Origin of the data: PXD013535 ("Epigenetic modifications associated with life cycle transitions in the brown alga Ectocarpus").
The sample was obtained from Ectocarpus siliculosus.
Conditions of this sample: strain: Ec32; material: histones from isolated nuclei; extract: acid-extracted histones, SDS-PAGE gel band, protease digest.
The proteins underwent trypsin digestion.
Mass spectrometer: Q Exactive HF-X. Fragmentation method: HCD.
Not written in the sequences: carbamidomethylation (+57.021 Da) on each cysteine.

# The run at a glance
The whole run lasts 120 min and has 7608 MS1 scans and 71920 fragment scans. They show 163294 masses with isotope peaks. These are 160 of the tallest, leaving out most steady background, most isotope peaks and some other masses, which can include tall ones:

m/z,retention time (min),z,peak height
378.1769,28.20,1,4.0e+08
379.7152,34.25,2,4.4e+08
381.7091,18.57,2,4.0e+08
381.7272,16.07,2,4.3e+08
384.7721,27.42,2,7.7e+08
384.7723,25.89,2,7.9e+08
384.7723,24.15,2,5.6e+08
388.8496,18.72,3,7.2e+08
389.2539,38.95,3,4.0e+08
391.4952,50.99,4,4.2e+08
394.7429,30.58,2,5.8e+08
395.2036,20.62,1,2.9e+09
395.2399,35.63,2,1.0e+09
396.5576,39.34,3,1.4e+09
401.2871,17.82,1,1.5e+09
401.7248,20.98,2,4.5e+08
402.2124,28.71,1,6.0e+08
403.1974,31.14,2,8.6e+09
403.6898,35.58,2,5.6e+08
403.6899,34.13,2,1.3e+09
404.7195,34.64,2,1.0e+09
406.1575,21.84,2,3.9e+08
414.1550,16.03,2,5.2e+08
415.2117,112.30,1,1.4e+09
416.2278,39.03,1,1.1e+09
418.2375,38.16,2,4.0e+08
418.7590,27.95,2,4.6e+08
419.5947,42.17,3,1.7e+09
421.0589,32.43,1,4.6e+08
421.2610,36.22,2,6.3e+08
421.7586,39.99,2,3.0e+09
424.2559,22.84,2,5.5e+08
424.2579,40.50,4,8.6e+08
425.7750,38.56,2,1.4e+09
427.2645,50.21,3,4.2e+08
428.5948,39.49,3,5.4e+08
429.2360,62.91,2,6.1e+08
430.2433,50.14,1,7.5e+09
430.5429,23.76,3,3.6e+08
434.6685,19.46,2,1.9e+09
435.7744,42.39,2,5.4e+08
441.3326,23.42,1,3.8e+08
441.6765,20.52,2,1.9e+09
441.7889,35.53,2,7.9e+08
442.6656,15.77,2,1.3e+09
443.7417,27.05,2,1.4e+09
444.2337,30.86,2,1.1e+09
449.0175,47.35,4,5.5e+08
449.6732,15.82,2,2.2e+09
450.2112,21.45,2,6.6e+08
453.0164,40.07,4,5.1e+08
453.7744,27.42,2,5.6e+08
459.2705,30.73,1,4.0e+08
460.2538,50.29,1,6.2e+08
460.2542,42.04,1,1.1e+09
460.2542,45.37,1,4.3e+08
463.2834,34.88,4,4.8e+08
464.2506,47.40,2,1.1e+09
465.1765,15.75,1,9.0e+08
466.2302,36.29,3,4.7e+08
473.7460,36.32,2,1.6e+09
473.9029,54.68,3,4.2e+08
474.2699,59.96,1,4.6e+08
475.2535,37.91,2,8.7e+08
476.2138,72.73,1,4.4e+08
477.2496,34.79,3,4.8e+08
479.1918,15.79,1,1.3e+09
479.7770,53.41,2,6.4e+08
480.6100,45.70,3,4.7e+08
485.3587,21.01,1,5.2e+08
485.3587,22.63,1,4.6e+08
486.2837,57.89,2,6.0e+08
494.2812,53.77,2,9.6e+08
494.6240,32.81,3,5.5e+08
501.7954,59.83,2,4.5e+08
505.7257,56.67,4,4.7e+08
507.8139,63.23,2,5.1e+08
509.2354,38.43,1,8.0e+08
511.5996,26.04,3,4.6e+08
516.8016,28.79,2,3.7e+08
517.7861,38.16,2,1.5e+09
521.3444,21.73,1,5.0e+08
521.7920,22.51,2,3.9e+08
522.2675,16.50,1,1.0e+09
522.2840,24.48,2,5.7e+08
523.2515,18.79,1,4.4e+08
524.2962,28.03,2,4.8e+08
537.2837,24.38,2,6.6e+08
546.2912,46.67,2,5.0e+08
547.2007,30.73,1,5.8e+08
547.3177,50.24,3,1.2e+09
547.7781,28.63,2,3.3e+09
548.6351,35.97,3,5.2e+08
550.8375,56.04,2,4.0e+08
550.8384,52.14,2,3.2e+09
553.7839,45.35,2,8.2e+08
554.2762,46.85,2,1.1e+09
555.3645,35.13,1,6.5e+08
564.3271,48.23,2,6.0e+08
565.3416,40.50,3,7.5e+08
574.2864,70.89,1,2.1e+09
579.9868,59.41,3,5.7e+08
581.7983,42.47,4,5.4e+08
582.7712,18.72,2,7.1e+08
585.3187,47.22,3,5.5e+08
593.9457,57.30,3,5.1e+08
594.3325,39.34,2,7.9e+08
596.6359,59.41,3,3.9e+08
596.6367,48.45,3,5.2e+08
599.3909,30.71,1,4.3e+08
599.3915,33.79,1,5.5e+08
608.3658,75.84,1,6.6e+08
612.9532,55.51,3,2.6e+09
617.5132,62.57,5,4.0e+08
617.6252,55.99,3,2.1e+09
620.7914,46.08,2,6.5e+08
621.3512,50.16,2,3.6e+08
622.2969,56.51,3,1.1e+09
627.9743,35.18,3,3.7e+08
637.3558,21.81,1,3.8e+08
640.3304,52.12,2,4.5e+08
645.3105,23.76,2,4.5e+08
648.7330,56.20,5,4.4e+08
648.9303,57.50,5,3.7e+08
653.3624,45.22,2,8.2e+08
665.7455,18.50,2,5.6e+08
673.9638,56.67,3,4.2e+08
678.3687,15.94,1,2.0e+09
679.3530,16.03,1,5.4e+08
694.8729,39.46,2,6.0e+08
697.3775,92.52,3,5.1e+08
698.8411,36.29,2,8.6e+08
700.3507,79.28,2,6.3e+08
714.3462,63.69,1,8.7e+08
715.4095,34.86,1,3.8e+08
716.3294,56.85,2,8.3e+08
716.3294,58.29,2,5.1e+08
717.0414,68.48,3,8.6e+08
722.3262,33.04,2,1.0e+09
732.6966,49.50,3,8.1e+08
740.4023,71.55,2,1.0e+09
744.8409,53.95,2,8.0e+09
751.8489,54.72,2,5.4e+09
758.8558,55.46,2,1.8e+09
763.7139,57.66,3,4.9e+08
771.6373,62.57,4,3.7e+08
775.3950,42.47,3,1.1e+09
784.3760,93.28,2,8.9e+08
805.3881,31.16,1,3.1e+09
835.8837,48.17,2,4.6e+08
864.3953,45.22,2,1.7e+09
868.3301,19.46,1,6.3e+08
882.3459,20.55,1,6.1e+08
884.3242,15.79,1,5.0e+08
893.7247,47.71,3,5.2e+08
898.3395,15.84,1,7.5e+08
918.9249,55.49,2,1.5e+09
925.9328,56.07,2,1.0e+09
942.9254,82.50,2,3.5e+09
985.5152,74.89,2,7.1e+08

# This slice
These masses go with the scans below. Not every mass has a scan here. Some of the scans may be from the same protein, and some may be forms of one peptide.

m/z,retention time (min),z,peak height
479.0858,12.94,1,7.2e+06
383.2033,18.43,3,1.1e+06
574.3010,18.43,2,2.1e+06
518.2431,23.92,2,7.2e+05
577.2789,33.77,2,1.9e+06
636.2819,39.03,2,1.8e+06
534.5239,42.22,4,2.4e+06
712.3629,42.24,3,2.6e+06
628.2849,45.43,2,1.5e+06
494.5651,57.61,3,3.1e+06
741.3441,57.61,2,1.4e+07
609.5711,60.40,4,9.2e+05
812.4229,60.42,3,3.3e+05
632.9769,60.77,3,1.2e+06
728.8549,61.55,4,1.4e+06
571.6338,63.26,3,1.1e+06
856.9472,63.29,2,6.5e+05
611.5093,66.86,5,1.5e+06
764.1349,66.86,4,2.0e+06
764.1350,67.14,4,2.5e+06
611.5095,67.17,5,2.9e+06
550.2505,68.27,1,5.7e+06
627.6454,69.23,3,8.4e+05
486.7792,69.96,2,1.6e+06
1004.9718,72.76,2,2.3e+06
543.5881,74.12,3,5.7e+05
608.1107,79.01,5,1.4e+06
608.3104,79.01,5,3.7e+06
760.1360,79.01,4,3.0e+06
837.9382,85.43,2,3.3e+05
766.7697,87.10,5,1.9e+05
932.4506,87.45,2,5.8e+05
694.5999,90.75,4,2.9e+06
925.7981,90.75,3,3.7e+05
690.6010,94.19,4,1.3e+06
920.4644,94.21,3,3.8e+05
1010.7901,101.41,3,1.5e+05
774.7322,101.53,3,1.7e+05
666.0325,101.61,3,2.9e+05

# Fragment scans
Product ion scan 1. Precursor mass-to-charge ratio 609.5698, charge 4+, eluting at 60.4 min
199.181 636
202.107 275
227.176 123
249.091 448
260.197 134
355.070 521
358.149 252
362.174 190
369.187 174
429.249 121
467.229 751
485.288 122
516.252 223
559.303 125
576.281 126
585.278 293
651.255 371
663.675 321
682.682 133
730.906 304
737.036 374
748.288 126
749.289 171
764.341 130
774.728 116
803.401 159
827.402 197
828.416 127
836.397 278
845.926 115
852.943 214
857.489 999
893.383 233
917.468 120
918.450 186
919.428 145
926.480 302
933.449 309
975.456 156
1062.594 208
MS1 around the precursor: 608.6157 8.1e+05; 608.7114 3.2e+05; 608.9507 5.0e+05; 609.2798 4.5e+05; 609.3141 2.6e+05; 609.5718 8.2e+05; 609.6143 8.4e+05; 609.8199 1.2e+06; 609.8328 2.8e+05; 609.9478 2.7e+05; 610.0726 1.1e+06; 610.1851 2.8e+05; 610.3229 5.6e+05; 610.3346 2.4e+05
Fragment matches:
ion	m/z
y2	260.20
y9	1062.59
y13++	730.91
y15++	852.94
y16++	926.48
y17+++	663.68
y18+++	682.68
y19+++	737.04
y20+++	774.73
b2	227.18
b8	975.46
y16-H2O++	917.47
b4-H2O	429.25
a2	199.18
internal YGH	358.15
Putative peptide: IIYGHFDEPSTLPVRGETYLK
Conf.: 90%
Source protein: Aconitate hydratase (ACO, D7FQN5)

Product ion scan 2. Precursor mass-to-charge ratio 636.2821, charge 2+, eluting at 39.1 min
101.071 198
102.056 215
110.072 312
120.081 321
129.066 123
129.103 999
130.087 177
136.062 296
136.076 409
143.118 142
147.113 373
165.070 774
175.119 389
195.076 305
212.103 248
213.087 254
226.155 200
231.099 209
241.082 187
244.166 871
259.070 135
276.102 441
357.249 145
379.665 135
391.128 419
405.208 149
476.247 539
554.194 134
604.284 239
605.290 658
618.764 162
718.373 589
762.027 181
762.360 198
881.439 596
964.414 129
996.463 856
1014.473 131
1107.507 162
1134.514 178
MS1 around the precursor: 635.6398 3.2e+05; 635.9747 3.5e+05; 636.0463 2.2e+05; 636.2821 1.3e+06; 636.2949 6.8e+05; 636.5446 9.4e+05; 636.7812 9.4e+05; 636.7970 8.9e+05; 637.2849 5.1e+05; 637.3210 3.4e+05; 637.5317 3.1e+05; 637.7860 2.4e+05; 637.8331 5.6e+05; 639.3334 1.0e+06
Fragment matches:
ion	m/z
y1	175.12
y3	405.21
y4	476.25
y5	605.29
y6	718.37
y7	881.44
y8	996.46
b2	276.10
b3	391.13
b4	554.19
b2-CH4SO	212.10
precursor-CH4SO++	604.28
internal TE-H2O	213.09
internal TE	231.10
Q immonium	101.07
E immonium	102.06
Y immonium	136.08
Putative peptide: M[Oxidation]QDYLEATER
Conf.: 99%
Source protein: Aconitate hydratase (ACO, D7FQN5)

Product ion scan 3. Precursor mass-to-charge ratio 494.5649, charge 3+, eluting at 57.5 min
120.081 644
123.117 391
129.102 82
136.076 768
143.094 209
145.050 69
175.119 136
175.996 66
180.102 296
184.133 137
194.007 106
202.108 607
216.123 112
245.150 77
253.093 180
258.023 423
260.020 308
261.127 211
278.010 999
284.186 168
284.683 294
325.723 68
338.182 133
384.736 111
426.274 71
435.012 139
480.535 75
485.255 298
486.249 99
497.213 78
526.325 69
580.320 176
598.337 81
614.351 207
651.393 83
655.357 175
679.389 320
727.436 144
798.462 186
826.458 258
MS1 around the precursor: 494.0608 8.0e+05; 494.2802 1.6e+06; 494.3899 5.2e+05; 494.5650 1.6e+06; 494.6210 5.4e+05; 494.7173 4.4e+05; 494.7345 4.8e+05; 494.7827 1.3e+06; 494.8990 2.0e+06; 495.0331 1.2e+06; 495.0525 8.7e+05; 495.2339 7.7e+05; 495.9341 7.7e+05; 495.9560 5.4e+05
Fragment matches:
ion	m/z
y1	175.12
y2	338.18
y3	485.26
y4	598.34
y5	655.36
b2	253.09
b4	497.21
y4-H2O	580.32
F immonium	120.08
Y immonium	136.08
Putative peptide: DHPFQDSGLFYR
Conf.: 99%
Source protein: DEP domain-containing protein (Esi_0120_0001, D7FIE7)

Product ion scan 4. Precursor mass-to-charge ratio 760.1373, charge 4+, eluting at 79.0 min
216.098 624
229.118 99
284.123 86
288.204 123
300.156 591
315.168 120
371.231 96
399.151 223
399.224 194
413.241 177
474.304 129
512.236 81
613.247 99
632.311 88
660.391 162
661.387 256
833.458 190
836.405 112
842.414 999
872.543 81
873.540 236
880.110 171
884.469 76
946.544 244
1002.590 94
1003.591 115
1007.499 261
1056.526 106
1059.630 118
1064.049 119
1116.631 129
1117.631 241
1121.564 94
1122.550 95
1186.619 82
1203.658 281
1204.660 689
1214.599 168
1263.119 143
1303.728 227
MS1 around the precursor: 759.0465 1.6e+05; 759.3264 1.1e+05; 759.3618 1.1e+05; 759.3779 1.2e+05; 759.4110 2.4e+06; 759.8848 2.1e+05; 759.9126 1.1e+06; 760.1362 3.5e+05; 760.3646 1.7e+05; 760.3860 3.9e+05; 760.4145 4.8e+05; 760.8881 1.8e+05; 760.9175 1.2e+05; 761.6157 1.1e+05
Fragment matches:
ion	m/z
y2	288.20
y7	884.47
y9	1056.53
y17++	1007.50
y18++	1064.05
y19++	1121.56
y21++	1214.60
y22++	1263.12
y22+++	842.41
y23+++	880.11
b3	300.16
b4	399.22
a4	371.23
internal PGE	284.12
internal PGED	399.15
internal AEVL	413.24
internal PGEDI	512.24
Putative peptide: VAEVLPGEDITEDEIKELGDKMHAELR via the M+1 peak
Conf.: 90%
Source protein: DEP domain-containing protein (Esi_0120_0001, D7FIE7)

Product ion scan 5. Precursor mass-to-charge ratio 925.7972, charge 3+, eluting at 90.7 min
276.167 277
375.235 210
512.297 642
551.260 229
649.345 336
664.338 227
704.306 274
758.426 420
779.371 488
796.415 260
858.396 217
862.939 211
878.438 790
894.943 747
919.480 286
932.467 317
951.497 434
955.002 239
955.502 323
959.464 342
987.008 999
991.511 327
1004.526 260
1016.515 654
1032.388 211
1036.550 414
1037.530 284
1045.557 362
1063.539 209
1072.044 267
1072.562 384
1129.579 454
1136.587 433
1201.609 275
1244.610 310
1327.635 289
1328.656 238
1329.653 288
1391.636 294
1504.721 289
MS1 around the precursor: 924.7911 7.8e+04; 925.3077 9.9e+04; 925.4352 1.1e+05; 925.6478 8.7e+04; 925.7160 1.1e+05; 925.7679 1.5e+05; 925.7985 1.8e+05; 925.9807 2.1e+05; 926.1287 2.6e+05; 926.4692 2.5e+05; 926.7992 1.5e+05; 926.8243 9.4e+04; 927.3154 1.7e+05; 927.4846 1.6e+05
Fragment matches:
ion	m/z
y2	276.17
y3	375.24
y4	512.30
y5	649.35
y6	796.42
y8	1016.52
y9	1129.58
y10	1244.61
y11	1391.64
y12	1504.72
y15++	894.94
y16++	951.50
y17++	987.01
y18++	1036.55
y19++	1072.04
y20++	1136.59
b7	704.31
y15-CH4SO++	862.94
y16-CH4SO++	919.48
y17-CH4SO++	955.00
y19-NH3++	1063.54
y24-H2O++	1329.65
y17-CH4SO++ M+1	955.50
Putative peptide: VSSTEEAVALGNLLM[Oxidation]DLGYFHHVTR
Conf.: 99%
Source protein: DEP domain-containing protein (Esi_0120_0001, D7FIE7)

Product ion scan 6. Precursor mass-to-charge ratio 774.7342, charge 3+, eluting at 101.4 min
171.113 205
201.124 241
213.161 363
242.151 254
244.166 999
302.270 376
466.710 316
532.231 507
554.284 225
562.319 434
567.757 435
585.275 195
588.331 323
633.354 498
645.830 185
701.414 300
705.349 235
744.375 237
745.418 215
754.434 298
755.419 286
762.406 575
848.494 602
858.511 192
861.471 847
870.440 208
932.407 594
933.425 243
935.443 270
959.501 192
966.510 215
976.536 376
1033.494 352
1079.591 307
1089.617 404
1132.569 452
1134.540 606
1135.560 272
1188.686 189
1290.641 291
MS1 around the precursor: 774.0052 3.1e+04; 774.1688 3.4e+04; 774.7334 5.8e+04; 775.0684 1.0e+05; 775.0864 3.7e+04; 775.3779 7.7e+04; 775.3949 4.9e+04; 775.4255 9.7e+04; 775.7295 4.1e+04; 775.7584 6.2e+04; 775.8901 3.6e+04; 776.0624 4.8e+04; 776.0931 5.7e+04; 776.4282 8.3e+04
Fragment matches:
ion	m/z
y2	244.17
y6	588.33
y7	701.41
y8	848.49
y9	976.54
y10	1089.62
y11	1188.69
b2	171.11
b9	932.41
y5-H2O++	242.15
y9-NH3	959.50
Putative peptide: VAM[Oxidation]QDATAQMAVLQFISSGLPK
Conf.: 85%
Other contenders: another sequence or form, 15%
Source protein: Aconitate hydratase (ACO, D7FQN5)

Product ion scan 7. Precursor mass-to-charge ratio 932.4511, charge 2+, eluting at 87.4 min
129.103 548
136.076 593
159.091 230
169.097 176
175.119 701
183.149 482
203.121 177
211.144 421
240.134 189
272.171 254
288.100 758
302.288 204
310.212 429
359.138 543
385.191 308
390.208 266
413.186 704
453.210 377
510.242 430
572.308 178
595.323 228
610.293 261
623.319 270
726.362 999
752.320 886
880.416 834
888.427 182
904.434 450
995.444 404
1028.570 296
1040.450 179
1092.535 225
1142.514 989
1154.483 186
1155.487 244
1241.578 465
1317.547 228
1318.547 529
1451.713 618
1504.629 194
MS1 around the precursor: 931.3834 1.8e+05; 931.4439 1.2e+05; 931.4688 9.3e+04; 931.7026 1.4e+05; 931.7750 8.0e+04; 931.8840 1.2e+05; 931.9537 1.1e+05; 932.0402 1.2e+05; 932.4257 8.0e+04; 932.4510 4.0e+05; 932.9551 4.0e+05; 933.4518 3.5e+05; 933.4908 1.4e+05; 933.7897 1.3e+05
Fragment matches:
ion	m/z
y1	175.12
y3	453.21
y6	752.32
y7	880.42
y8	995.44
y9	1142.51
y10	1241.58
y12	1451.71
y12++	726.36
b4	413.19
b5	510.24
b6	623.32
a4	385.19
a6	595.32
internal LP-CO	183.15
internal LP	211.14
internal PLV	310.21
internal PLVFD	572.31
Y immonium	136.08
Putative peptide: [Gln->pyro-Glu]-QGMLPLVFDKPSDYDR
Conf.: 99%
Source protein: Aconitate hydratase (ACO, D7FQN5)

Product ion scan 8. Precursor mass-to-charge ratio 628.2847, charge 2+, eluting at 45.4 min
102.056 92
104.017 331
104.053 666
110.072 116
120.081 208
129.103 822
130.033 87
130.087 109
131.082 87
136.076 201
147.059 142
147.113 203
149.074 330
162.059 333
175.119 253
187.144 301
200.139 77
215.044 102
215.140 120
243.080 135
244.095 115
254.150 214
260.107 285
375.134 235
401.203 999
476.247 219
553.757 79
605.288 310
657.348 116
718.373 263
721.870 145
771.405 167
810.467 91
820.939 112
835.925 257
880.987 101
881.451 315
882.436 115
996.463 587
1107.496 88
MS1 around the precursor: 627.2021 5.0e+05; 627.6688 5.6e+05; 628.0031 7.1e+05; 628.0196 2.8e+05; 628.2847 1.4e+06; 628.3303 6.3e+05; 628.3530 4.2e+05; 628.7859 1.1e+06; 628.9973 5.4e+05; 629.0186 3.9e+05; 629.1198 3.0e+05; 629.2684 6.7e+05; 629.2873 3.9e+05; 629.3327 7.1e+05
Compared with scan 2, the neutral mass is about 15.99 Da lighter. Shared peaks include scan 2's y1, y4, y5, y6 and y8. Moved by the same mass: that scan's b2 to 260.11, b3 to 375.13.
Fragment matches:
ion	m/z
y1	175.12
y4	476.25
y5	605.29
y6	718.37
y8	996.46
b2	260.11
b3	375.13
y9-NH3	1107.50
y9-H2O++	553.76
b2-NH3	243.08
E immonium	102.06
M immonium	104.05
Y immonium	136.08
Putative peptide: MQDYLEATER
Conf.: 99%
Source protein: Aconitate hydratase (ACO, D7FQN5)

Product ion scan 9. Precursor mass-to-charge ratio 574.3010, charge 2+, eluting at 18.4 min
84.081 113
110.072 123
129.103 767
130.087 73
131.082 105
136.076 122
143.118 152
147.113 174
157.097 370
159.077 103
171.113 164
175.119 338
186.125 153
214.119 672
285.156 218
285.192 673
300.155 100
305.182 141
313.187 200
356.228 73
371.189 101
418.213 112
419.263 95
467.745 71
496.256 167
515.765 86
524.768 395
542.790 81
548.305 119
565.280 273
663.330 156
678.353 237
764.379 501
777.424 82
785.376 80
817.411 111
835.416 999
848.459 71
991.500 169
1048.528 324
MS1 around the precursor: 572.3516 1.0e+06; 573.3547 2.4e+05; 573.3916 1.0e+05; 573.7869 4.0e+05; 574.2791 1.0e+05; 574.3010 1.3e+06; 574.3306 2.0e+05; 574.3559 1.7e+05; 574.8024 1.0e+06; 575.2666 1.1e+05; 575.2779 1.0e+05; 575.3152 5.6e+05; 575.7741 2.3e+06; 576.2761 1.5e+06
Fragment matches:
ion	m/z
y1	147.11
y4	419.26
y5	548.31
y6	663.33
y7	764.38
y8	835.42
y8++	418.21
y9++	467.75
y10	991.50
y10++	496.26
y11	1048.53
y11++	524.77
b2	157.10
b3	214.12
b4	313.19
y1-NH3	130.09
y8-H2O	817.41
y11-H2O++	515.77
a2	129.10
a3	186.13
a4	285.19
internal VA-CO	143.12
internal VA	171.11
internal GGVA	285.16
K-NH3 immonium	84.08
Putative peptide: VGGVATDESGKK
Conf.: 99%
Source protein: DEP domain-containing protein (Esi_0120_0001, D7FIE7)

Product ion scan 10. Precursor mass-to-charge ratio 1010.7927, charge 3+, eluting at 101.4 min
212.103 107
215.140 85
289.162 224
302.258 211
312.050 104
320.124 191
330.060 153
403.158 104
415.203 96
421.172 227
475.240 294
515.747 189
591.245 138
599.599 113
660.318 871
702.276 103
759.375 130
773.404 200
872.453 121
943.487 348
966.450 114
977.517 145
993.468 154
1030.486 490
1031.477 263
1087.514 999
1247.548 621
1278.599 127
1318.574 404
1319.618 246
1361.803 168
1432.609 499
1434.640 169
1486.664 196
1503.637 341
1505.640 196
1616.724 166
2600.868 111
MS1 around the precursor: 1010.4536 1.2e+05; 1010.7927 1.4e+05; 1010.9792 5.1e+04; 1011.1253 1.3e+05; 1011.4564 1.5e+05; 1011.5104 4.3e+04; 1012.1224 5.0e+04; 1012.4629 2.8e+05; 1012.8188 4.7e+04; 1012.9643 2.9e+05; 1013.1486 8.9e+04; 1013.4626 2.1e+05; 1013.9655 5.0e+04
Fragment matches:
ion	m/z
y2	289.16
y3	475.24
y5	660.32
y6	773.40
y8	1030.49
y8++	515.75
y9	1087.51
y10	1247.55
y11	1318.57
y12	1432.61
y13	1503.64
y14	1616.72
b3	320.12
b4	421.17
b4-H2O	403.16
b6-H2O	591.25
Putative peptide: DGFTSTFEEAGATVLANACGPCIGQWNR via the M+1 peak
Conf.: 90%
Source protein: Aconitate hydratase (ACO, D7FQN5)

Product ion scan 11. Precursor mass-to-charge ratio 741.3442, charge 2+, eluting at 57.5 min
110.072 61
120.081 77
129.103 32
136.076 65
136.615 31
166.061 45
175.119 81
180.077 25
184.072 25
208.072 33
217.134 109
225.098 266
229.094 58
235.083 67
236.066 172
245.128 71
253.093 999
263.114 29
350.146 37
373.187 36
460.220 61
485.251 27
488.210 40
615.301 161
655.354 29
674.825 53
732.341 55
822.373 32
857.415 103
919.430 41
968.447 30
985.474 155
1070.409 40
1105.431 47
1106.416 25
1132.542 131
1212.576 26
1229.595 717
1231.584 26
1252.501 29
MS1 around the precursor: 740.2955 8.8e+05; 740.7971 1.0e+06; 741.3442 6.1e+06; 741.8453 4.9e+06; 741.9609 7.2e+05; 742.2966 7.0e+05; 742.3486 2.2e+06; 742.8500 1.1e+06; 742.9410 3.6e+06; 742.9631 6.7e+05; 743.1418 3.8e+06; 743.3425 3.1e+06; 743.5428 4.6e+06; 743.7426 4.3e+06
The same neutral mass as scan 3, at another charge and at about the same time. Shared peaks include scan 3's b2, y1, y3 and y5.
Fragment matches:
ion	m/z
y1	175.12
y3	485.25
y5	655.35
y7	857.42
y8	985.47
y9	1132.54
y10	1229.60
y10++	615.30
b2	253.09
b3	350.15
y8-NH3	968.45
y10-NH3	1212.58
y11-H2O++	674.83
b2-H2O	235.08
a2	225.10
precursor-H2O++	732.34
internal PF-CO	217.13
internal PF	245.13
internal PFQ	373.19
internal PFQD	488.21
H immonium	110.07
F immonium	120.08
Y immonium	136.08
Putative peptide: DHPFQDSGLFYR
Conf.: 99%
Source protein: DEP domain-containing protein (Esi_0120_0001, D7FIE7)

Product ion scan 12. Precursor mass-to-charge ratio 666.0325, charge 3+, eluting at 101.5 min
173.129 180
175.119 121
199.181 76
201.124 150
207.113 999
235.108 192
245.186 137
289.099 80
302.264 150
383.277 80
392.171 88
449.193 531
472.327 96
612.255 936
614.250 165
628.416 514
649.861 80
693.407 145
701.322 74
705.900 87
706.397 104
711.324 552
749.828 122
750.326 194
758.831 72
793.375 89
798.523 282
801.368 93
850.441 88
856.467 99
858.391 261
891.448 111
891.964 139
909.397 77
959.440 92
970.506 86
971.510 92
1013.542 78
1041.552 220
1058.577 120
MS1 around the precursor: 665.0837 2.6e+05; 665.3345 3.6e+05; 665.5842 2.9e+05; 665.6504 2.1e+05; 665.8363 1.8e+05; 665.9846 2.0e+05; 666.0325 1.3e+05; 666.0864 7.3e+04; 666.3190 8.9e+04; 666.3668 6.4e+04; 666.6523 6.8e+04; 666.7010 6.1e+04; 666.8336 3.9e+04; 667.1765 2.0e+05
Fragment matches:
ion	m/z
y1	175.12
y4	472.33
y6	628.42
y8	798.52
Putative peptide: GNDNAALTIAEQGIGVLLAR
Conf.: 60%
Other contenders: another sequence or form, 40%
Source protein: Golgi to ER traffic protein 4 (Esi_0115_0033, D7FHY1), if the peptide is right

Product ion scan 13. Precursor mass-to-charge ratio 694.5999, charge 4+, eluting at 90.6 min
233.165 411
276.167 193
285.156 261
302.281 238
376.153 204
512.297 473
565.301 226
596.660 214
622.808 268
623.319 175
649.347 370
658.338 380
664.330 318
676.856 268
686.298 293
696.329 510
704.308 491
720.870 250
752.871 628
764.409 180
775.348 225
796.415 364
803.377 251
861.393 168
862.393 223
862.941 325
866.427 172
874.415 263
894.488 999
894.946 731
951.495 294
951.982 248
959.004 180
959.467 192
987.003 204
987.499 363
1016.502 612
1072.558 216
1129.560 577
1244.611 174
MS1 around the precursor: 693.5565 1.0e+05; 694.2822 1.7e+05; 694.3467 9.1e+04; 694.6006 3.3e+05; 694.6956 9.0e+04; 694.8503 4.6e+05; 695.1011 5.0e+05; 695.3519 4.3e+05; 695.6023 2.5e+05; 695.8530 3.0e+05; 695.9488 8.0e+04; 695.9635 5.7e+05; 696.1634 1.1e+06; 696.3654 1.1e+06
Same neutral mass as scan 5, at another charge and at about the same time. The peaks in common include scan 5's y4, y5, y6, y8, y10, y15++, y16++ and y17++.
Fragment matches:
ion	m/z
y2	276.17
y4	512.30
y5	649.35
y6	796.42
y7	959.47
y8	1016.50
y9++	565.30
y10	1244.61
y10++	622.81
y11++	696.33
y12++	752.87
y14++	866.43
y15++	894.95
y16++	951.50
y17++	987.00
y17+++	658.34
b7	704.31
b8	803.38
b9	874.42
b10	987.50
y11-CH4SO++	664.33
y12-CH4SO++	720.87
y15-CH4SO++	862.94
b7-H2O	686.30
internal LGN	285.16
internal LM[Oxidation]D	376.15
Putative peptide: VSSTEEAVALGNLLM[Oxidation]DLGYFHHVTR
Conf.: 99%
Source protein: DEP domain-containing protein (Esi_0120_0001, D7FIE7)

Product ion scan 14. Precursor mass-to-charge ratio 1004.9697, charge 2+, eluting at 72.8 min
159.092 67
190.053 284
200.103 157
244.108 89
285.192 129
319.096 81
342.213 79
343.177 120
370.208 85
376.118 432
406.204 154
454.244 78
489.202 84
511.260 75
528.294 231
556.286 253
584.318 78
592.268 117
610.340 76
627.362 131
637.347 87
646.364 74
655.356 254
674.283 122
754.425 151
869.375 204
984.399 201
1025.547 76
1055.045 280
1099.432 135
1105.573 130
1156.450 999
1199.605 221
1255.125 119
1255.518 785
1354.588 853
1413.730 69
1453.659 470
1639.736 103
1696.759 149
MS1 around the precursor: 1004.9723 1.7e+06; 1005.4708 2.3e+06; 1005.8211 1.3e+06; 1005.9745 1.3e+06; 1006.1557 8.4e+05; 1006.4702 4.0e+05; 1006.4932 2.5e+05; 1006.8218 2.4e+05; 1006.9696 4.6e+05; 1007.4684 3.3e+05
Fragment matches:
ion	m/z
y4	406.20
y6	592.27
y8	869.38
y9	984.40
y10	1099.43
y11	1156.45
y12	1255.52
y13	1354.59
y14	1453.66
y15	1639.74
y16	1696.76
b3	200.10
b5	370.21
b6	556.29
b7	655.36
b8	754.43
b11	1025.55
b7-H2O	637.35
a5	342.21
a6	528.29
a7	627.36
internal GW	244.11
internal GWV	343.18
W immonium	159.09
Putative peptide: AAGLGWVVVGDDNYGEGSSR
Conf.: 99%
Source protein: Aconitate hydratase (ACO, D7FQN5)

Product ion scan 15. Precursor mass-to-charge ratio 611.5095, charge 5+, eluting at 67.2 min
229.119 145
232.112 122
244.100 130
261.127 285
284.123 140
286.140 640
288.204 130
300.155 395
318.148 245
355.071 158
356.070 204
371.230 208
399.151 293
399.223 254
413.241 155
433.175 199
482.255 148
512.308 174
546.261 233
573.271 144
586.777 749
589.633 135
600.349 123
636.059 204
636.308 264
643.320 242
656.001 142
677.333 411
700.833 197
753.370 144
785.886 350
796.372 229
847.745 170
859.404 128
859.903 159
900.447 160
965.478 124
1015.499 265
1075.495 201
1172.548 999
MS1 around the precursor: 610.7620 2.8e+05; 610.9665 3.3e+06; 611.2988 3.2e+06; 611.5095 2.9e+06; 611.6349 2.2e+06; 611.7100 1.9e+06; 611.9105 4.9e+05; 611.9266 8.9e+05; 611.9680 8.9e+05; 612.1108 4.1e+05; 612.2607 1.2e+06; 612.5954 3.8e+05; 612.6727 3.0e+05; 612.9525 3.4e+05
Fragment matches:
ion	m/z
y2	288.20
y8	1015.50
y15++	900.45
y17+++	677.33
y19+++	753.37
y22+++	847.75
b3	300.16
b4	399.22
b5	512.31
a4	371.23
internal PGE	284.12
internal LGD	286.14
internal PGED	399.15
internal AEVL	413.24
Putative peptide: VAEVLPGEDITEDEIKELGDKM[Oxidation]HAELR via the M+1 peak
Conf.: 90%
Source protein: DEP domain-containing protein (Esi_0120_0001, D7FIE7)

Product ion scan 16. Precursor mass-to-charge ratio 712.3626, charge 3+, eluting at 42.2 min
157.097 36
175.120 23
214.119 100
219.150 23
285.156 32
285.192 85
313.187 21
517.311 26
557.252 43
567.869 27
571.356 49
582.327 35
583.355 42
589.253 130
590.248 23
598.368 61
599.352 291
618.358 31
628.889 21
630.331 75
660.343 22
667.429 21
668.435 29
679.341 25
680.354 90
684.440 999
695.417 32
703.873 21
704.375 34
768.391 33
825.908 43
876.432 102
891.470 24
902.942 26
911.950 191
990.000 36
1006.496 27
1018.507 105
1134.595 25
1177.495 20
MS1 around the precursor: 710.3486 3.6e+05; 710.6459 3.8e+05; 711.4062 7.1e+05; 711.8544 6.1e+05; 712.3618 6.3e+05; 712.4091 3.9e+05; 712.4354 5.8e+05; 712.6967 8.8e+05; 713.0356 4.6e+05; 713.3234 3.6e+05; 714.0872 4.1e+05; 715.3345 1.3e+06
Against scan 9, this peptide measures about 987.48 Da heavier. The peaks in common include scan 9's b2, b3 and b4. Moved by the same mass, divided by the ion's charge: scan 9's y1 to 1134.60 (y10 here), y8++ to 911.95 (y17++ here), y10++ to 990.00 (y19++ here), y11++ to 1018.51 (y20++ here).
Fragment matches:
ion	m/z
y1	175.12
y5	517.31
y6	618.36
y8	891.47
y9	1006.50
y10	1134.60
y13++	703.87
y14++	768.39
y15++	825.91
y16++	876.43
y17++	911.95
y19++	990.00
y20++	1018.51
y20+++	679.34
b2	157.10
b3	214.12
b4	313.19
y17-H2O++	902.94
a4	285.19
internal GGVA	285.16
y13++ M+1	704.38
Putative peptide: VGGVATDESGKKDSWTALASR
Conf.: 99%
Source protein: DEP domain-containing protein (Esi_0120_0001, D7FIE7)

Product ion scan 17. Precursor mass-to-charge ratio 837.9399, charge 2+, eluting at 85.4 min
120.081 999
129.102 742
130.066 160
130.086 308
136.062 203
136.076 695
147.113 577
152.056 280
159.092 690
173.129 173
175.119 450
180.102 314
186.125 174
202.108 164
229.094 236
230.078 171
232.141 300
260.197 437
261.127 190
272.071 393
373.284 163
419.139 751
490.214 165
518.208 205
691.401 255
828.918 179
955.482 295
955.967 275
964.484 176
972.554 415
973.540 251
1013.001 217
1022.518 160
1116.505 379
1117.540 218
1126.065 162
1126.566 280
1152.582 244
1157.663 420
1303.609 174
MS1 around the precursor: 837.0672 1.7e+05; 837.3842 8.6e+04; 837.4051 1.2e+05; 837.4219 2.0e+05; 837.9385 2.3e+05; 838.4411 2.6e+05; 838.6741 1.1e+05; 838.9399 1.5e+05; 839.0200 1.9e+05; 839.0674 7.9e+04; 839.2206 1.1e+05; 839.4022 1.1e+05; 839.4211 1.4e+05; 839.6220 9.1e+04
Fragment matches:
ion	m/z
y1	147.11
y2	260.20
y3	373.28
y8	972.55
y10	1157.66
b2	272.07
b3	419.14
b4	518.21
b10	1116.51
y1-H2O	129.10
y1-NH3	130.09
a4	490.21
internal GK	186.13
F immonium	120.08
W immonium	159.09
Putative peptide: [Gln->pyro-Glu]-QCFVGKDAVQWLIK
Conf.: 99%
Source protein: DEP domain-containing protein (Esi_0120_0001, D7FIE7)

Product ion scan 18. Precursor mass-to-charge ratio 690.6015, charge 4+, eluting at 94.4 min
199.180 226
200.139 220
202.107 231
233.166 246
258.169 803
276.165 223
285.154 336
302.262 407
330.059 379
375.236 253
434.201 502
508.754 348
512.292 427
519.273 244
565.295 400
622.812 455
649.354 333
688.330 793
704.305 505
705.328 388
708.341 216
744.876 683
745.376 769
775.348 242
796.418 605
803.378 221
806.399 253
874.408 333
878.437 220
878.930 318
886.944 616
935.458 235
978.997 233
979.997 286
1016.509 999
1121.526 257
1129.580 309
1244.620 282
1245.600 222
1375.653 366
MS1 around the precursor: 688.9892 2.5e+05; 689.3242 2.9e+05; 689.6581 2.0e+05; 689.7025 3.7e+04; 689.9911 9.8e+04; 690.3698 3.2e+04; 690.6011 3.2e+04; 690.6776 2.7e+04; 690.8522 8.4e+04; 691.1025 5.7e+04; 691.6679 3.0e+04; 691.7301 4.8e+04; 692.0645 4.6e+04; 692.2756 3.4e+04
Relative to scan 5, this peptide measures about 15.99 Da lighter. The peaks in common include that scan's y2, y3, y4, y5, y6, y8, y9 and y10. Shifted by that mass, divided by the ion's charge: scan 5's y11 to 1375.65, y15++ to 886.94, y17++ to 979.00.
Fragment matches:
ion	m/z
y2	276.17
y3	375.24
y4	512.29
y5	649.35
y6	796.42
y8	1016.51
y8++	508.75
y9	1129.58
y9++	565.30
y10	1244.62
y10++	622.81
y11	1375.65
y11++	688.33
y12++	744.88
y15++	886.94
y17++	979.00
b7	704.31
b8	803.38
b9	874.41
y15-NH3++	878.44
internal LGN	285.15
y12++ M+1	745.38
y15-NH3++ M+1	878.93
Putative peptide: VSSTEEAVALGNLLMDLGYFHHVTR
Conf.: 99%
Source protein: DEP domain-containing protein (Esi_0120_0001, D7FIE7)

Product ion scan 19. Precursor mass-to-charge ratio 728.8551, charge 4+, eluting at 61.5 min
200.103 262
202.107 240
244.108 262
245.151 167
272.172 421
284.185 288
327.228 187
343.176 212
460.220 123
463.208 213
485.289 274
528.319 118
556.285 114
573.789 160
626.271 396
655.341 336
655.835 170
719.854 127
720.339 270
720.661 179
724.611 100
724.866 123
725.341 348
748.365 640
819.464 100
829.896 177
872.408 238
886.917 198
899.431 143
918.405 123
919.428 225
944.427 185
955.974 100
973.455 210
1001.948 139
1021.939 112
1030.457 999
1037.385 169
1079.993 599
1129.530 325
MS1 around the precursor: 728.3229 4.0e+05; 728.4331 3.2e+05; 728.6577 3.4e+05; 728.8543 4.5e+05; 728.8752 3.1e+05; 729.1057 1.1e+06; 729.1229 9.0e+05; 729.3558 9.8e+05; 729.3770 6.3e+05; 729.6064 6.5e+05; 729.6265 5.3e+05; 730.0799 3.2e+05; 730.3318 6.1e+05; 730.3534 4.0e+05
Fragment matches:
ion	m/z
y2	272.17
y12++	655.34
y13++	719.85
y14++	748.37
y15++	829.90
y16++	886.92
y17++	944.43
y18++	1001.95
y19++	1030.46
y20++	1079.99
y21++	1129.53
b3	200.10
b6	556.29
y19-NH3++	1021.94
internal GW	244.11
internal GWV	343.18
Putative peptide: AAGLGWVVVGDDNYGEGSSREHAALEPR
Conf.: 90%
Source protein: Aconitate hydratase (ACO, D7FQN5)

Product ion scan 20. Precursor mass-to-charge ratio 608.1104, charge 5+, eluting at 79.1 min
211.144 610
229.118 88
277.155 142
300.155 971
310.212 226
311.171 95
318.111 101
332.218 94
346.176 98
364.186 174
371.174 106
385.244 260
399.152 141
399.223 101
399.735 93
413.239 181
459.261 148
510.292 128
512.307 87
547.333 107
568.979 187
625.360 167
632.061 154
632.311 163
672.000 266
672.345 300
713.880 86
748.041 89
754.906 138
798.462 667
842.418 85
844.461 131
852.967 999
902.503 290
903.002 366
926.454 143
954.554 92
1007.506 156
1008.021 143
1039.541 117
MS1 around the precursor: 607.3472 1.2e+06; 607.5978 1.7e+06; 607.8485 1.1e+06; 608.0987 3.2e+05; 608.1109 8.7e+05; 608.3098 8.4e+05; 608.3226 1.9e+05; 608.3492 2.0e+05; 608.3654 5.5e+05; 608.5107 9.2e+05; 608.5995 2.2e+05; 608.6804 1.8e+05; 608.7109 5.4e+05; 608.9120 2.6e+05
Fragment matches:
ion	m/z
y12++	713.88
y17++	1007.51
y17+++	672.00
y19+++	748.04
y22+++	842.42
b3	300.16
b4	399.22
b5	512.31
internal VLP	310.21
internal PGED	399.15
Putative peptide: VAEVLPGEDITEDEIKELGDKMHAELR
Conf.: 60%
Other contenders: another sequence or form, 40%
Source protein: DEP domain-containing protein (Esi_0120_0001, D7FIE7), if the peptide is right
Looks chimeric with: LADIPIVPVNLNKIDADHDLLK (4+, m/z 607.35): b4 413.24, b5 510.29, y8 926.45, y9 1039.54

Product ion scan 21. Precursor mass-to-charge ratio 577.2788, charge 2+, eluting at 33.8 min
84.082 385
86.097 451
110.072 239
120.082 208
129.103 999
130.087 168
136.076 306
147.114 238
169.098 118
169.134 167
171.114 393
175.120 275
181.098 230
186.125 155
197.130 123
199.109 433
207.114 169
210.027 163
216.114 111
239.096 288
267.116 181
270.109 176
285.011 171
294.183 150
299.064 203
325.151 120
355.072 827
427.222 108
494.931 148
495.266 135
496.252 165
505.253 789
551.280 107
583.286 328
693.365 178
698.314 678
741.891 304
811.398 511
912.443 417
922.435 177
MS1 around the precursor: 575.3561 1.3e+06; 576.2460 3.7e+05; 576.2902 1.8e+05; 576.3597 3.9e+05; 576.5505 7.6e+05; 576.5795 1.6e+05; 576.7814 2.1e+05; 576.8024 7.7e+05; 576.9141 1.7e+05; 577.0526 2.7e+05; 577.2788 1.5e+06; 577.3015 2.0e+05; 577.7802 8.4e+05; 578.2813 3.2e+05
Fragment matches:
ion	m/z
y1	175.12
y4	496.25
y5	583.29
y6	698.31
y7	811.40
y8	912.44
y9++	505.25
b4-H2O	325.15
internal PTID	427.22
L/I immonium	86.10
Y immonium	136.08
Putative peptide: GSPTIDSSYAR
Conf.: 99%
Source protein: Aconitate hydratase (ACO, D7FQN5)

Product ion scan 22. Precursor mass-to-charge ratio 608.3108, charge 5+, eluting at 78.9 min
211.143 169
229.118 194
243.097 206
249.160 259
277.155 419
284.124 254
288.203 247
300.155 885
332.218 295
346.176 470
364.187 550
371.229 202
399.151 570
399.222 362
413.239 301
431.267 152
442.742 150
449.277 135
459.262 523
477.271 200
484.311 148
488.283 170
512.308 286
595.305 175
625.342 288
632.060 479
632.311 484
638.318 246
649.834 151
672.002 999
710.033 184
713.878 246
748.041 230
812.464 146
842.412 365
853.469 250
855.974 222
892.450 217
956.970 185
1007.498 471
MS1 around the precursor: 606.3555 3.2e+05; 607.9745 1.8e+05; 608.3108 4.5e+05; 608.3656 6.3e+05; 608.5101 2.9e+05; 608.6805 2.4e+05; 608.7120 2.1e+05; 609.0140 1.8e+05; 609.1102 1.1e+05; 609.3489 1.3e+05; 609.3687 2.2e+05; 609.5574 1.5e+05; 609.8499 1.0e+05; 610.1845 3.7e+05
Fragment matches:
ion	m/z
y2	288.20
y4	488.28
y5	625.34
y7++	442.74
y11++	649.83
y12++	713.88
y15++	892.45
y15+++	595.31
y16++	956.97
y16+++	638.32
y17++	1007.50
y17+++	672.00
y19+++	748.04
y22+++	842.41
b3	300.16
b4	399.22
b5	512.31
a4	371.23
a5	484.31
internal LP	211.14
internal EV	229.12
internal PGE	284.12
internal PGED	399.15
internal AEVL	413.24
Putative peptide: VAEVLPGEDITEDEIKELGDKMHAELR via the M+1 peak
Conf.: 99%
Source protein: DEP domain-containing protein (Esi_0120_0001, D7FIE7)

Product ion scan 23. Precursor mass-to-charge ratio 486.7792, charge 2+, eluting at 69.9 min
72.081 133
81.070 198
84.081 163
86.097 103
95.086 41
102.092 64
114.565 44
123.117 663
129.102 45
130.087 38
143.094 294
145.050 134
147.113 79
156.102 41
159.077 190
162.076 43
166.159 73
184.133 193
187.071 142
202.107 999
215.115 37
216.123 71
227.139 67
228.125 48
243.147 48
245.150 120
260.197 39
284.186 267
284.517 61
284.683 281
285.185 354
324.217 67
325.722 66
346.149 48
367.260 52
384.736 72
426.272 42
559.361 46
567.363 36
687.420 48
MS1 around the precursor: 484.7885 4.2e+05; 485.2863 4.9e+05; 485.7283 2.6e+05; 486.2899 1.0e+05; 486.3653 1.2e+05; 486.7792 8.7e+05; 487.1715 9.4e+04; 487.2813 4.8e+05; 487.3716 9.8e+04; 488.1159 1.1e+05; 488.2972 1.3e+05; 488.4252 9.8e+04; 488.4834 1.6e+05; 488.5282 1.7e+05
Fragment matches:
ion	m/z
y1	147.11
y2	260.20
y4	559.36
y5	687.42
b2	187.07
y1-H2O	129.10
y1-NH3	130.09
a2	159.08
V immonium	72.08
K-NH3 immonium	84.08
L/I immonium	86.10
Putative peptide: DAVQWLIK
Conf.: 90%
Source protein: DEP domain-containing protein (Esi_0120_0001, D7FIE7)

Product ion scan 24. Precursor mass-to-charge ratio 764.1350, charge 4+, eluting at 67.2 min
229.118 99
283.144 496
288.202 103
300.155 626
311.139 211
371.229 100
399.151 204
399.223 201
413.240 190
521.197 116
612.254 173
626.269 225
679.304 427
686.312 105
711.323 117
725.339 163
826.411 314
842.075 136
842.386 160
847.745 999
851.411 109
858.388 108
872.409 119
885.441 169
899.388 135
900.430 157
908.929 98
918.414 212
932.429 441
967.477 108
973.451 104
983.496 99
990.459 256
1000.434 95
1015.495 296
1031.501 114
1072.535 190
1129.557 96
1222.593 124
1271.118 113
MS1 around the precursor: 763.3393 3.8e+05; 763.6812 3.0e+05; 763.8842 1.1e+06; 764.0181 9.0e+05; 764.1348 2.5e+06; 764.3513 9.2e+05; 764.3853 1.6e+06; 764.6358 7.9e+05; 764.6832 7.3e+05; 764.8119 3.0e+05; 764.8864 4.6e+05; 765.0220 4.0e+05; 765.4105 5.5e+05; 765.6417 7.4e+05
Fragment matches:
ion	m/z
y2	288.20
y8	1015.50
y9	1072.54
y19++	1129.56
y21++	1222.59
y22++	1271.12
y22+++	847.75
y23+++	885.44
b3	300.16
b4	399.22
a4	371.23
internal PGED	399.15
internal AEVL	413.24
Putative peptide: VAEVLPGEDITEDEIKELGDKM[Oxidation]HAELR via the M+1 peak
Conf.: 90%
Source protein: DEP domain-containing protein (Esi_0120_0001, D7FIE7)

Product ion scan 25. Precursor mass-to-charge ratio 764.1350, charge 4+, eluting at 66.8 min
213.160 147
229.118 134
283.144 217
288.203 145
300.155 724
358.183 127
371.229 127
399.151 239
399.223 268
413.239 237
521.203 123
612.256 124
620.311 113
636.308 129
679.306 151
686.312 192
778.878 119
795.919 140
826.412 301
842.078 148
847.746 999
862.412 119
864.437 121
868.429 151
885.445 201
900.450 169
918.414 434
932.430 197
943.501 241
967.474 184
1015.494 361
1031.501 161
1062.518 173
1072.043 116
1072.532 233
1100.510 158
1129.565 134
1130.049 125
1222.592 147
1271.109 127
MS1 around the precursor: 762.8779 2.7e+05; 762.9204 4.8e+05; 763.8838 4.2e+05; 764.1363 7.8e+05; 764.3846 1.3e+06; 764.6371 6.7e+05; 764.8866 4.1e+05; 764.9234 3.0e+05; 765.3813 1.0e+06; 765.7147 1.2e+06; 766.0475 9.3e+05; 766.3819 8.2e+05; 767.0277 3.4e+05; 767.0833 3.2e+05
Fragment matches:
ion	m/z
y2	288.20
y8	1015.49
y9	1072.53
y9+++	358.18
y15++	900.45
y18++	1072.04
y19++	1129.57
y21++	1222.59
y22++	1271.11
y22+++	847.75
y23+++	885.45
b3	300.16
b4	399.22
a4	371.23
internal VL	213.16
internal EV	229.12
internal PGED	399.15
internal AEVL	413.24
Putative peptide: VAEVLPGEDITEDEIKELGDKM[Oxidation]HAELR via the M+1 peak
Conf.: 90%
Source protein: DEP domain-containing protein (Esi_0120_0001, D7FIE7)

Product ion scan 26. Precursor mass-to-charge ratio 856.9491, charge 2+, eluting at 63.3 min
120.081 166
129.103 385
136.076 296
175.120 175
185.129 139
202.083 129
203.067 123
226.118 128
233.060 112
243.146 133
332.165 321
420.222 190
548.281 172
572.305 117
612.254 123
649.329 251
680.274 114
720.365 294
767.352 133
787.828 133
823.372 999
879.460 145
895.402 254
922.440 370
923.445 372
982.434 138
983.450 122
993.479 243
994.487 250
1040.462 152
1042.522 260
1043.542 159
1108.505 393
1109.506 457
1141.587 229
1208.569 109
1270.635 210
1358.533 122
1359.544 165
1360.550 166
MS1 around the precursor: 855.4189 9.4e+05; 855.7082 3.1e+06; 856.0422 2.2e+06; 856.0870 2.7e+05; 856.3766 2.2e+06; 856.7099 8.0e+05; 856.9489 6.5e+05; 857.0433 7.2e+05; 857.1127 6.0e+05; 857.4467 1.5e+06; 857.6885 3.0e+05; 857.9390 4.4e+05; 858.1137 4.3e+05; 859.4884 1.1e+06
Fragment matches:
ion	m/z
y9	879.46
y10	1042.52
y11	1141.59
y12	1270.64
b5	572.31
y1-H2O	129.10
F immonium	120.08
Y immonium	136.08
Putative peptide: VTNKEVYDFLASAGAK
Conf.: 90%
Source protein: Aconitate hydratase (ACO, D7FQN5)

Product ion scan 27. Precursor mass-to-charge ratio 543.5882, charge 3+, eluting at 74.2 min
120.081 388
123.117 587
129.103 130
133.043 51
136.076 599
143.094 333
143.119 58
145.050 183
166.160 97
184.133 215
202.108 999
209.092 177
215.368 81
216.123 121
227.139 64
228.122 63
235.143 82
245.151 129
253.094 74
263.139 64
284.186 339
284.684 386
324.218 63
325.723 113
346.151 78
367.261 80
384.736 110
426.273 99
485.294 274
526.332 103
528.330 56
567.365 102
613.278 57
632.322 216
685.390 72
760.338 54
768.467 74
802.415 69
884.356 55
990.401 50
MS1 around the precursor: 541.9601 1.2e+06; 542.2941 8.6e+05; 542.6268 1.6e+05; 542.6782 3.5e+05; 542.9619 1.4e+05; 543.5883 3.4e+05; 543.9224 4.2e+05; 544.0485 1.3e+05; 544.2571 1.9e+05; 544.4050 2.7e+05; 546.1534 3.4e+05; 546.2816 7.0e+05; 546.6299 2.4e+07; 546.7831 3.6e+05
Compared with scan 11, the neutral mass is about 147.07 Da heavier. Shared peaks include scan 11's b2. Shifted by that mass: scan 11's y3 to 632.32 (y4 here), y5 to 802.42 (y6 here).
Fragment matches:
ion	m/z
y4	632.32
y6	802.42
b2	253.09
b8	884.36
F immonium	120.08
Y immonium	136.08
Putative peptide: DHPFQDSGLFYRF
Conf.: 65%
Other contenders: another sequence or form, 35%
Source protein: DEP domain-containing protein (Esi_0120_0001, D7FIE7), if the peptide is right

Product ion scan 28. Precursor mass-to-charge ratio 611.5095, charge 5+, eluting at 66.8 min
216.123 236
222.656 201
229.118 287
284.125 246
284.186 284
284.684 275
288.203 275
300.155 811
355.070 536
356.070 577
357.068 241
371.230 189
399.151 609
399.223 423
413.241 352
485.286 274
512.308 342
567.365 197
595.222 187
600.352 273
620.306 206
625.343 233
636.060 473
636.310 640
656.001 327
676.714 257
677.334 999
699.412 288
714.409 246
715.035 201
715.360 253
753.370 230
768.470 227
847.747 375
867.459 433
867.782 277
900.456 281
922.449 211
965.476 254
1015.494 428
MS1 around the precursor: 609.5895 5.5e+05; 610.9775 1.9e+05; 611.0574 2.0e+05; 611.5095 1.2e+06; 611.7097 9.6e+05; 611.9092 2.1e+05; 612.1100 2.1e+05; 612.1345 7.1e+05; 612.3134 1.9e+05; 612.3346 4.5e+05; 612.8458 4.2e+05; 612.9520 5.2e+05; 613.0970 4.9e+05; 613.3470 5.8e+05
Fragment matches:
ion	m/z
y2	288.20
y5	625.34
y8	1015.49
y17+++	677.33
y18+++	715.04
y19+++	753.37
y22+++	847.75
b3	300.16
b4	399.22
b5	512.31
b25+++	922.45
a4	371.23
internal PGE	284.13
internal PGED	399.15
internal AEVL	413.24
Putative peptide: VAEVLPGEDITEDEIKELGDKM[Oxidation]HAELR via the M+1 peak
Conf.: 90%
Source protein: DEP domain-containing protein (Esi_0120_0001, D7FIE7)

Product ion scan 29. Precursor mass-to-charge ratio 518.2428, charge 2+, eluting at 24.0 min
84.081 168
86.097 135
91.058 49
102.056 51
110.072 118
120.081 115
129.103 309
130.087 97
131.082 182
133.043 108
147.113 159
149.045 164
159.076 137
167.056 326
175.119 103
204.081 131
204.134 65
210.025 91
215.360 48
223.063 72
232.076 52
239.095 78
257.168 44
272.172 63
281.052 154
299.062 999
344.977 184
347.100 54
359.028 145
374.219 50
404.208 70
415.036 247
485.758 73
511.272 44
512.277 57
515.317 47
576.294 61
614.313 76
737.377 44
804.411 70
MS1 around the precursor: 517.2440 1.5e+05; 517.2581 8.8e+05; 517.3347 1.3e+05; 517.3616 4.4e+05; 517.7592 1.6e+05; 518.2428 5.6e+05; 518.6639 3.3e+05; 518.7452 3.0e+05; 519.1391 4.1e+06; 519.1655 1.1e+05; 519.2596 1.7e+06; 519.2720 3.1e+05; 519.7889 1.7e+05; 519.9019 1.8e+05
Fragment matches:
ion	m/z
y1	147.11
y7	804.41
b2	232.08
b3	347.10
y1-H2O	129.10
y1-NH3	130.09
a1	133.04
a2	204.08
K-NH3 immonium	84.08
L/I immonium	86.10
E immonium	102.06
Putative peptide: CADLTEQAK
Conf.: 99%
Source protein: Aconitate hydratase (ACO, D7FQN5)

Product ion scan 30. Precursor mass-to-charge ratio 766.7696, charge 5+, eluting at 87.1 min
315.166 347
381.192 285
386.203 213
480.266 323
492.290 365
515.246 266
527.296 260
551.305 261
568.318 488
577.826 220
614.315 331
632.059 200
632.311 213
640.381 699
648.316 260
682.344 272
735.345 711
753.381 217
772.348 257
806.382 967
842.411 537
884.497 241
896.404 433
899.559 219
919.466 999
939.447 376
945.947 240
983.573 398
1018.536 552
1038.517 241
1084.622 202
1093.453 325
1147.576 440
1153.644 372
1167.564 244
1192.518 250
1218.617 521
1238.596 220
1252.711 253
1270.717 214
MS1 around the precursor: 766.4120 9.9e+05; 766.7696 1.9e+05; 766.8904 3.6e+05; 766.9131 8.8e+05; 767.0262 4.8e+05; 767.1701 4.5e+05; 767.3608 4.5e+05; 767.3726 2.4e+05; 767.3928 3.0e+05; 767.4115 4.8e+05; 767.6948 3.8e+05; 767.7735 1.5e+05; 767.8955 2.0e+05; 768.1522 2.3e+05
Fragment matches:
ion	m/z
y22+++	842.41
b9	1093.45
b10	1192.52
y9-H2O	1038.52
Putative peptide: [Acetyl]-MEDM[Oxidation]SK[Methyl]VAEVLPGEDITEDEIKELGDKMHAELR
Conf.: 40%
Other contenders: [Acetyl]-M[Oxidation]EDMSK[Methyl]VAEVLPGEDITEDEIKELGDKMHAELR, 15%; another sequence or form, 45%
Positional isomers that this scan does not fully resolve.
Source protein: DEP domain-containing protein (Esi_0120_0001, D7FIE7), if the peptide is right
Looks chimeric with: YLHLLPFVTSVEN (2+, m/z 766.41): b4 527.30, b5 640.38, y6 648.32, b7 884.50, b8 983.57, b9 1084.62, b11 1270.72

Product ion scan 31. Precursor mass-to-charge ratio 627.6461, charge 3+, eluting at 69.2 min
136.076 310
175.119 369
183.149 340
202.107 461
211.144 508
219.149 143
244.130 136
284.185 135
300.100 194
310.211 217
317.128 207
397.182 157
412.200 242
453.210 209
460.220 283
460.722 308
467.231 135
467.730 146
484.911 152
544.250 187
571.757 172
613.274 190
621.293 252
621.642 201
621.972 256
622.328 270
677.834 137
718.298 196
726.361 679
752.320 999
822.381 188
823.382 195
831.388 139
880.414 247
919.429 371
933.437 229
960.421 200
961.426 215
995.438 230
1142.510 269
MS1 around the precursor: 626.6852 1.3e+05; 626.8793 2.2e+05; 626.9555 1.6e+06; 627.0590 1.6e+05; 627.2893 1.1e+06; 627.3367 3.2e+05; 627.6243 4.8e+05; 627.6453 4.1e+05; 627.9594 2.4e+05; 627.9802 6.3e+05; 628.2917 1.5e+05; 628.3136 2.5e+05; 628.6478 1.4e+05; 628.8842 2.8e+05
Relative to scan 7, this peptide measures about 17.03 Da heavier. Recurring here: scan 7's y1, y3, y6, y7, y8, y9 and y12++.
Fragment matches:
ion	m/z
y1	175.12
y3	453.21
y6	752.32
y7	880.41
y8	995.44
y9	1142.51
y9++	571.76
y10++	621.29
y11++	677.83
y12++	726.36
b3	317.13
b3-NH3	300.10
b4-H2O	412.20
precursor-H2O+++	621.64
precursor-NH3+++	621.97
internal LP-CO	183.15
internal LP	211.14
internal DK	244.13
internal PLV	310.21
Y immonium	136.08
Putative peptide: QGMLPLVFDKPSDYDR
Conf.: 99%
Source protein: Aconitate hydratase (ACO, D7FQN5)

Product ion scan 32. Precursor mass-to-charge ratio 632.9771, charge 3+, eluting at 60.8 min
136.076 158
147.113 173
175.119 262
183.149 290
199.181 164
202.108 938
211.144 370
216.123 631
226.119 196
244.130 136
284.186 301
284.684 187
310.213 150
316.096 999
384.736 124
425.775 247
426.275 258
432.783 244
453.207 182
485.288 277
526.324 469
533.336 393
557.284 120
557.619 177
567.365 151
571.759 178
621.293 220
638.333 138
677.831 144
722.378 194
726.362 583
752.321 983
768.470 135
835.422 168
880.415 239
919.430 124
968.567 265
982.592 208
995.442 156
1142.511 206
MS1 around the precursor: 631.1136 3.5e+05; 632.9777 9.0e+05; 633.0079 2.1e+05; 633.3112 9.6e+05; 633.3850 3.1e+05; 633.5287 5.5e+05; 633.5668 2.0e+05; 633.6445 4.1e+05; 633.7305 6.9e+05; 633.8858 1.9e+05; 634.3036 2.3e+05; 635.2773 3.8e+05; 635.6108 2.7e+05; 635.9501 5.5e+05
Relative to scan 31, the neutral mass is about 15.99 Da heavier. Recurring here: scan 31's y6, y7, y8, y9, y9++, y10++, y11++ and y12++.
Fragment matches:
ion	m/z
y1	175.12
y3	453.21
y6	752.32
y7	880.42
y8	995.44
y9	1142.51
y9++	571.76
y10++	621.29
y11++	677.83
y12++	726.36
b3-NH3	316.10
b6-H2O	638.33
internal PLV	310.21
Y immonium	136.08
Putative peptide: QGM[Oxidation]LPLVFDKPSDYDR
Conf.: 99%
Source protein: Aconitate hydratase (ACO, D7FQN5)

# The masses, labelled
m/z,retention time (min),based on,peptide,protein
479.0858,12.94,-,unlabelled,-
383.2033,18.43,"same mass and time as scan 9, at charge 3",VGGVATDESGKK,DEP domain-containing protein (D7FIE7)
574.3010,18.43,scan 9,VGGVATDESGKK,DEP domain-containing protein (D7FIE7)
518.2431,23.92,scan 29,CADLTEQAK,ACO
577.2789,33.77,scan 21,GSPTIDSSYAR,ACO
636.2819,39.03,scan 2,M[Oxidation]QDYLEATER,ACO
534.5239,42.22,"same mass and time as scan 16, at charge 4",VGGVATDESGKKDSWTALASR,DEP domain-containing protein (D7FIE7)
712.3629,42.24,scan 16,VGGVATDESGKKDSWTALASR,DEP domain-containing protein (D7FIE7)
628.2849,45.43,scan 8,MQDYLEATER,ACO
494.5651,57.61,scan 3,DHPFQDSGLFYR,DEP domain-containing protein (D7FIE7)
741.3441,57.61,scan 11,DHPFQDSGLFYR,DEP domain-containing protein (D7FIE7)
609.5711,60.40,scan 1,IIYGHFDEPSTLPVRGETYLK,ACO
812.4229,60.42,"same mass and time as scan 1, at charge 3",IIYGHFDEPSTLPVRGETYLK,ACO
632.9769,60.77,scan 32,QGM[Oxidation]LPLVFDKPSDYDR,ACO
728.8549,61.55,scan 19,AAGLGWVVVGDDNYGEGSSREHAALEPR,ACO
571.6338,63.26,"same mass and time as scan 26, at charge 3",VTNKEVYDFLASAGAK,ACO
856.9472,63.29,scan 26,VTNKEVYDFLASAGAK,ACO
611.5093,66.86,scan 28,VAEVLPGEDITEDEIKELGDKM[Oxidation]HAELR via the M+1 peak,DEP domain-containing protein (D7FIE7)
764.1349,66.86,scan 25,VAEVLPGEDITEDEIKELGDKM[Oxidation]HAELR via the M+1 peak,DEP domain-containing protein (D7FIE7)
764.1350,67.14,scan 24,VAEVLPGEDITEDEIKELGDKM[Oxidation]HAELR via the M+1 peak,DEP domain-containing protein (D7FIE7)
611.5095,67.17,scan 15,VAEVLPGEDITEDEIKELGDKM[Oxidation]HAELR via the M+1 peak,DEP domain-containing protein (D7FIE7)
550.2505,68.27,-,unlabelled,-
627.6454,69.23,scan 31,QGMLPLVFDKPSDYDR,ACO
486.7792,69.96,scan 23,DAVQWLIK,DEP domain-containing protein (D7FIE7)
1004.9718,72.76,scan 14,AAGLGWVVVGDDNYGEGSSR,ACO
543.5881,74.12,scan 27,DHPFQDSGLFYRF (uncertain),"DEP domain-containing protein (D7FIE7), if the peptide is right"
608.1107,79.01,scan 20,VAEVLPGEDITEDEIKELGDKMHAELR (uncertain),"DEP domain-containing protein (D7FIE7), if the peptide is right"
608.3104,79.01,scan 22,VAEVLPGEDITEDEIKELGDKMHAELR via the M+1 peak,DEP domain-containing protein (D7FIE7)
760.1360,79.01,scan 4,VAEVLPGEDITEDEIKELGDKMHAELR via the M+1 peak,DEP domain-containing protein (D7FIE7)
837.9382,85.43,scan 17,[Gln->pyro-Glu]-QCFVGKDAVQWLIK,DEP domain-containing protein (D7FIE7)
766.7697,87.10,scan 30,[Acetyl]-MEDM[Oxidation]SK[Methyl]VAEVLPGEDITEDEIKELGDKMHAELR (only a guess),"DEP domain-containing protein (D7FIE7), if the peptide is right"
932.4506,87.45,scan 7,[Gln->pyro-Glu]-QGMLPLVFDKPSDYDR,ACO
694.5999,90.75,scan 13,VSSTEEAVALGNLLM[Oxidation]DLGYFHHVTR,DEP domain-containing protein (D7FIE7)
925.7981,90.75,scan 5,VSSTEEAVALGNLLM[Oxidation]DLGYFHHVTR,DEP domain-containing protein (D7FIE7)
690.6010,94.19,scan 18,VSSTEEAVALGNLLMDLGYFHHVTR,DEP domain-containing protein (D7FIE7)
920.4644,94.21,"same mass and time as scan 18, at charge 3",VSSTEEAVALGNLLMDLGYFHHVTR,DEP domain-containing protein (D7FIE7)
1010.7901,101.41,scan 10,DGFTSTFEEAGATVLANACGPCIGQWNR via the M+1 peak,ACO
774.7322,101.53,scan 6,VAM[Oxidation]QDATAQMAVLQFISSGLPK,ACO
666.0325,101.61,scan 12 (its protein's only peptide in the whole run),GNDNAALTIAEQGIGVLLAR (uncertain),"Golgi to ER traffic protein 4 (D7FHY1), if the peptide is right (rests on one peptide)"

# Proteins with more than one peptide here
- Scans 1, 2, 6, 7, 8, 10, 14, 19, 21, 26, 29, 31 and 32: 10 peptides of Aconitate hydratase (ACO, D7FQN5). These scans cover residues 13-23, 45-65, 71-92, 120-135, 278-287, 402-410, 436-463, 657-684 and 707-722 of its 788 residues.
- Scans 3, 4, 5, 9, 11, 13, 15, 16, 17, 18, 22, 23, 24, 25 and 28: 7 peptides of DEP domain-containing protein (Esi_0120_0001, D7FIE7). These scans cover residues 7-33, 46-59, 64-100 and 107-127 of its 215 residues. Scans 20, 27 and 30 may belong here too.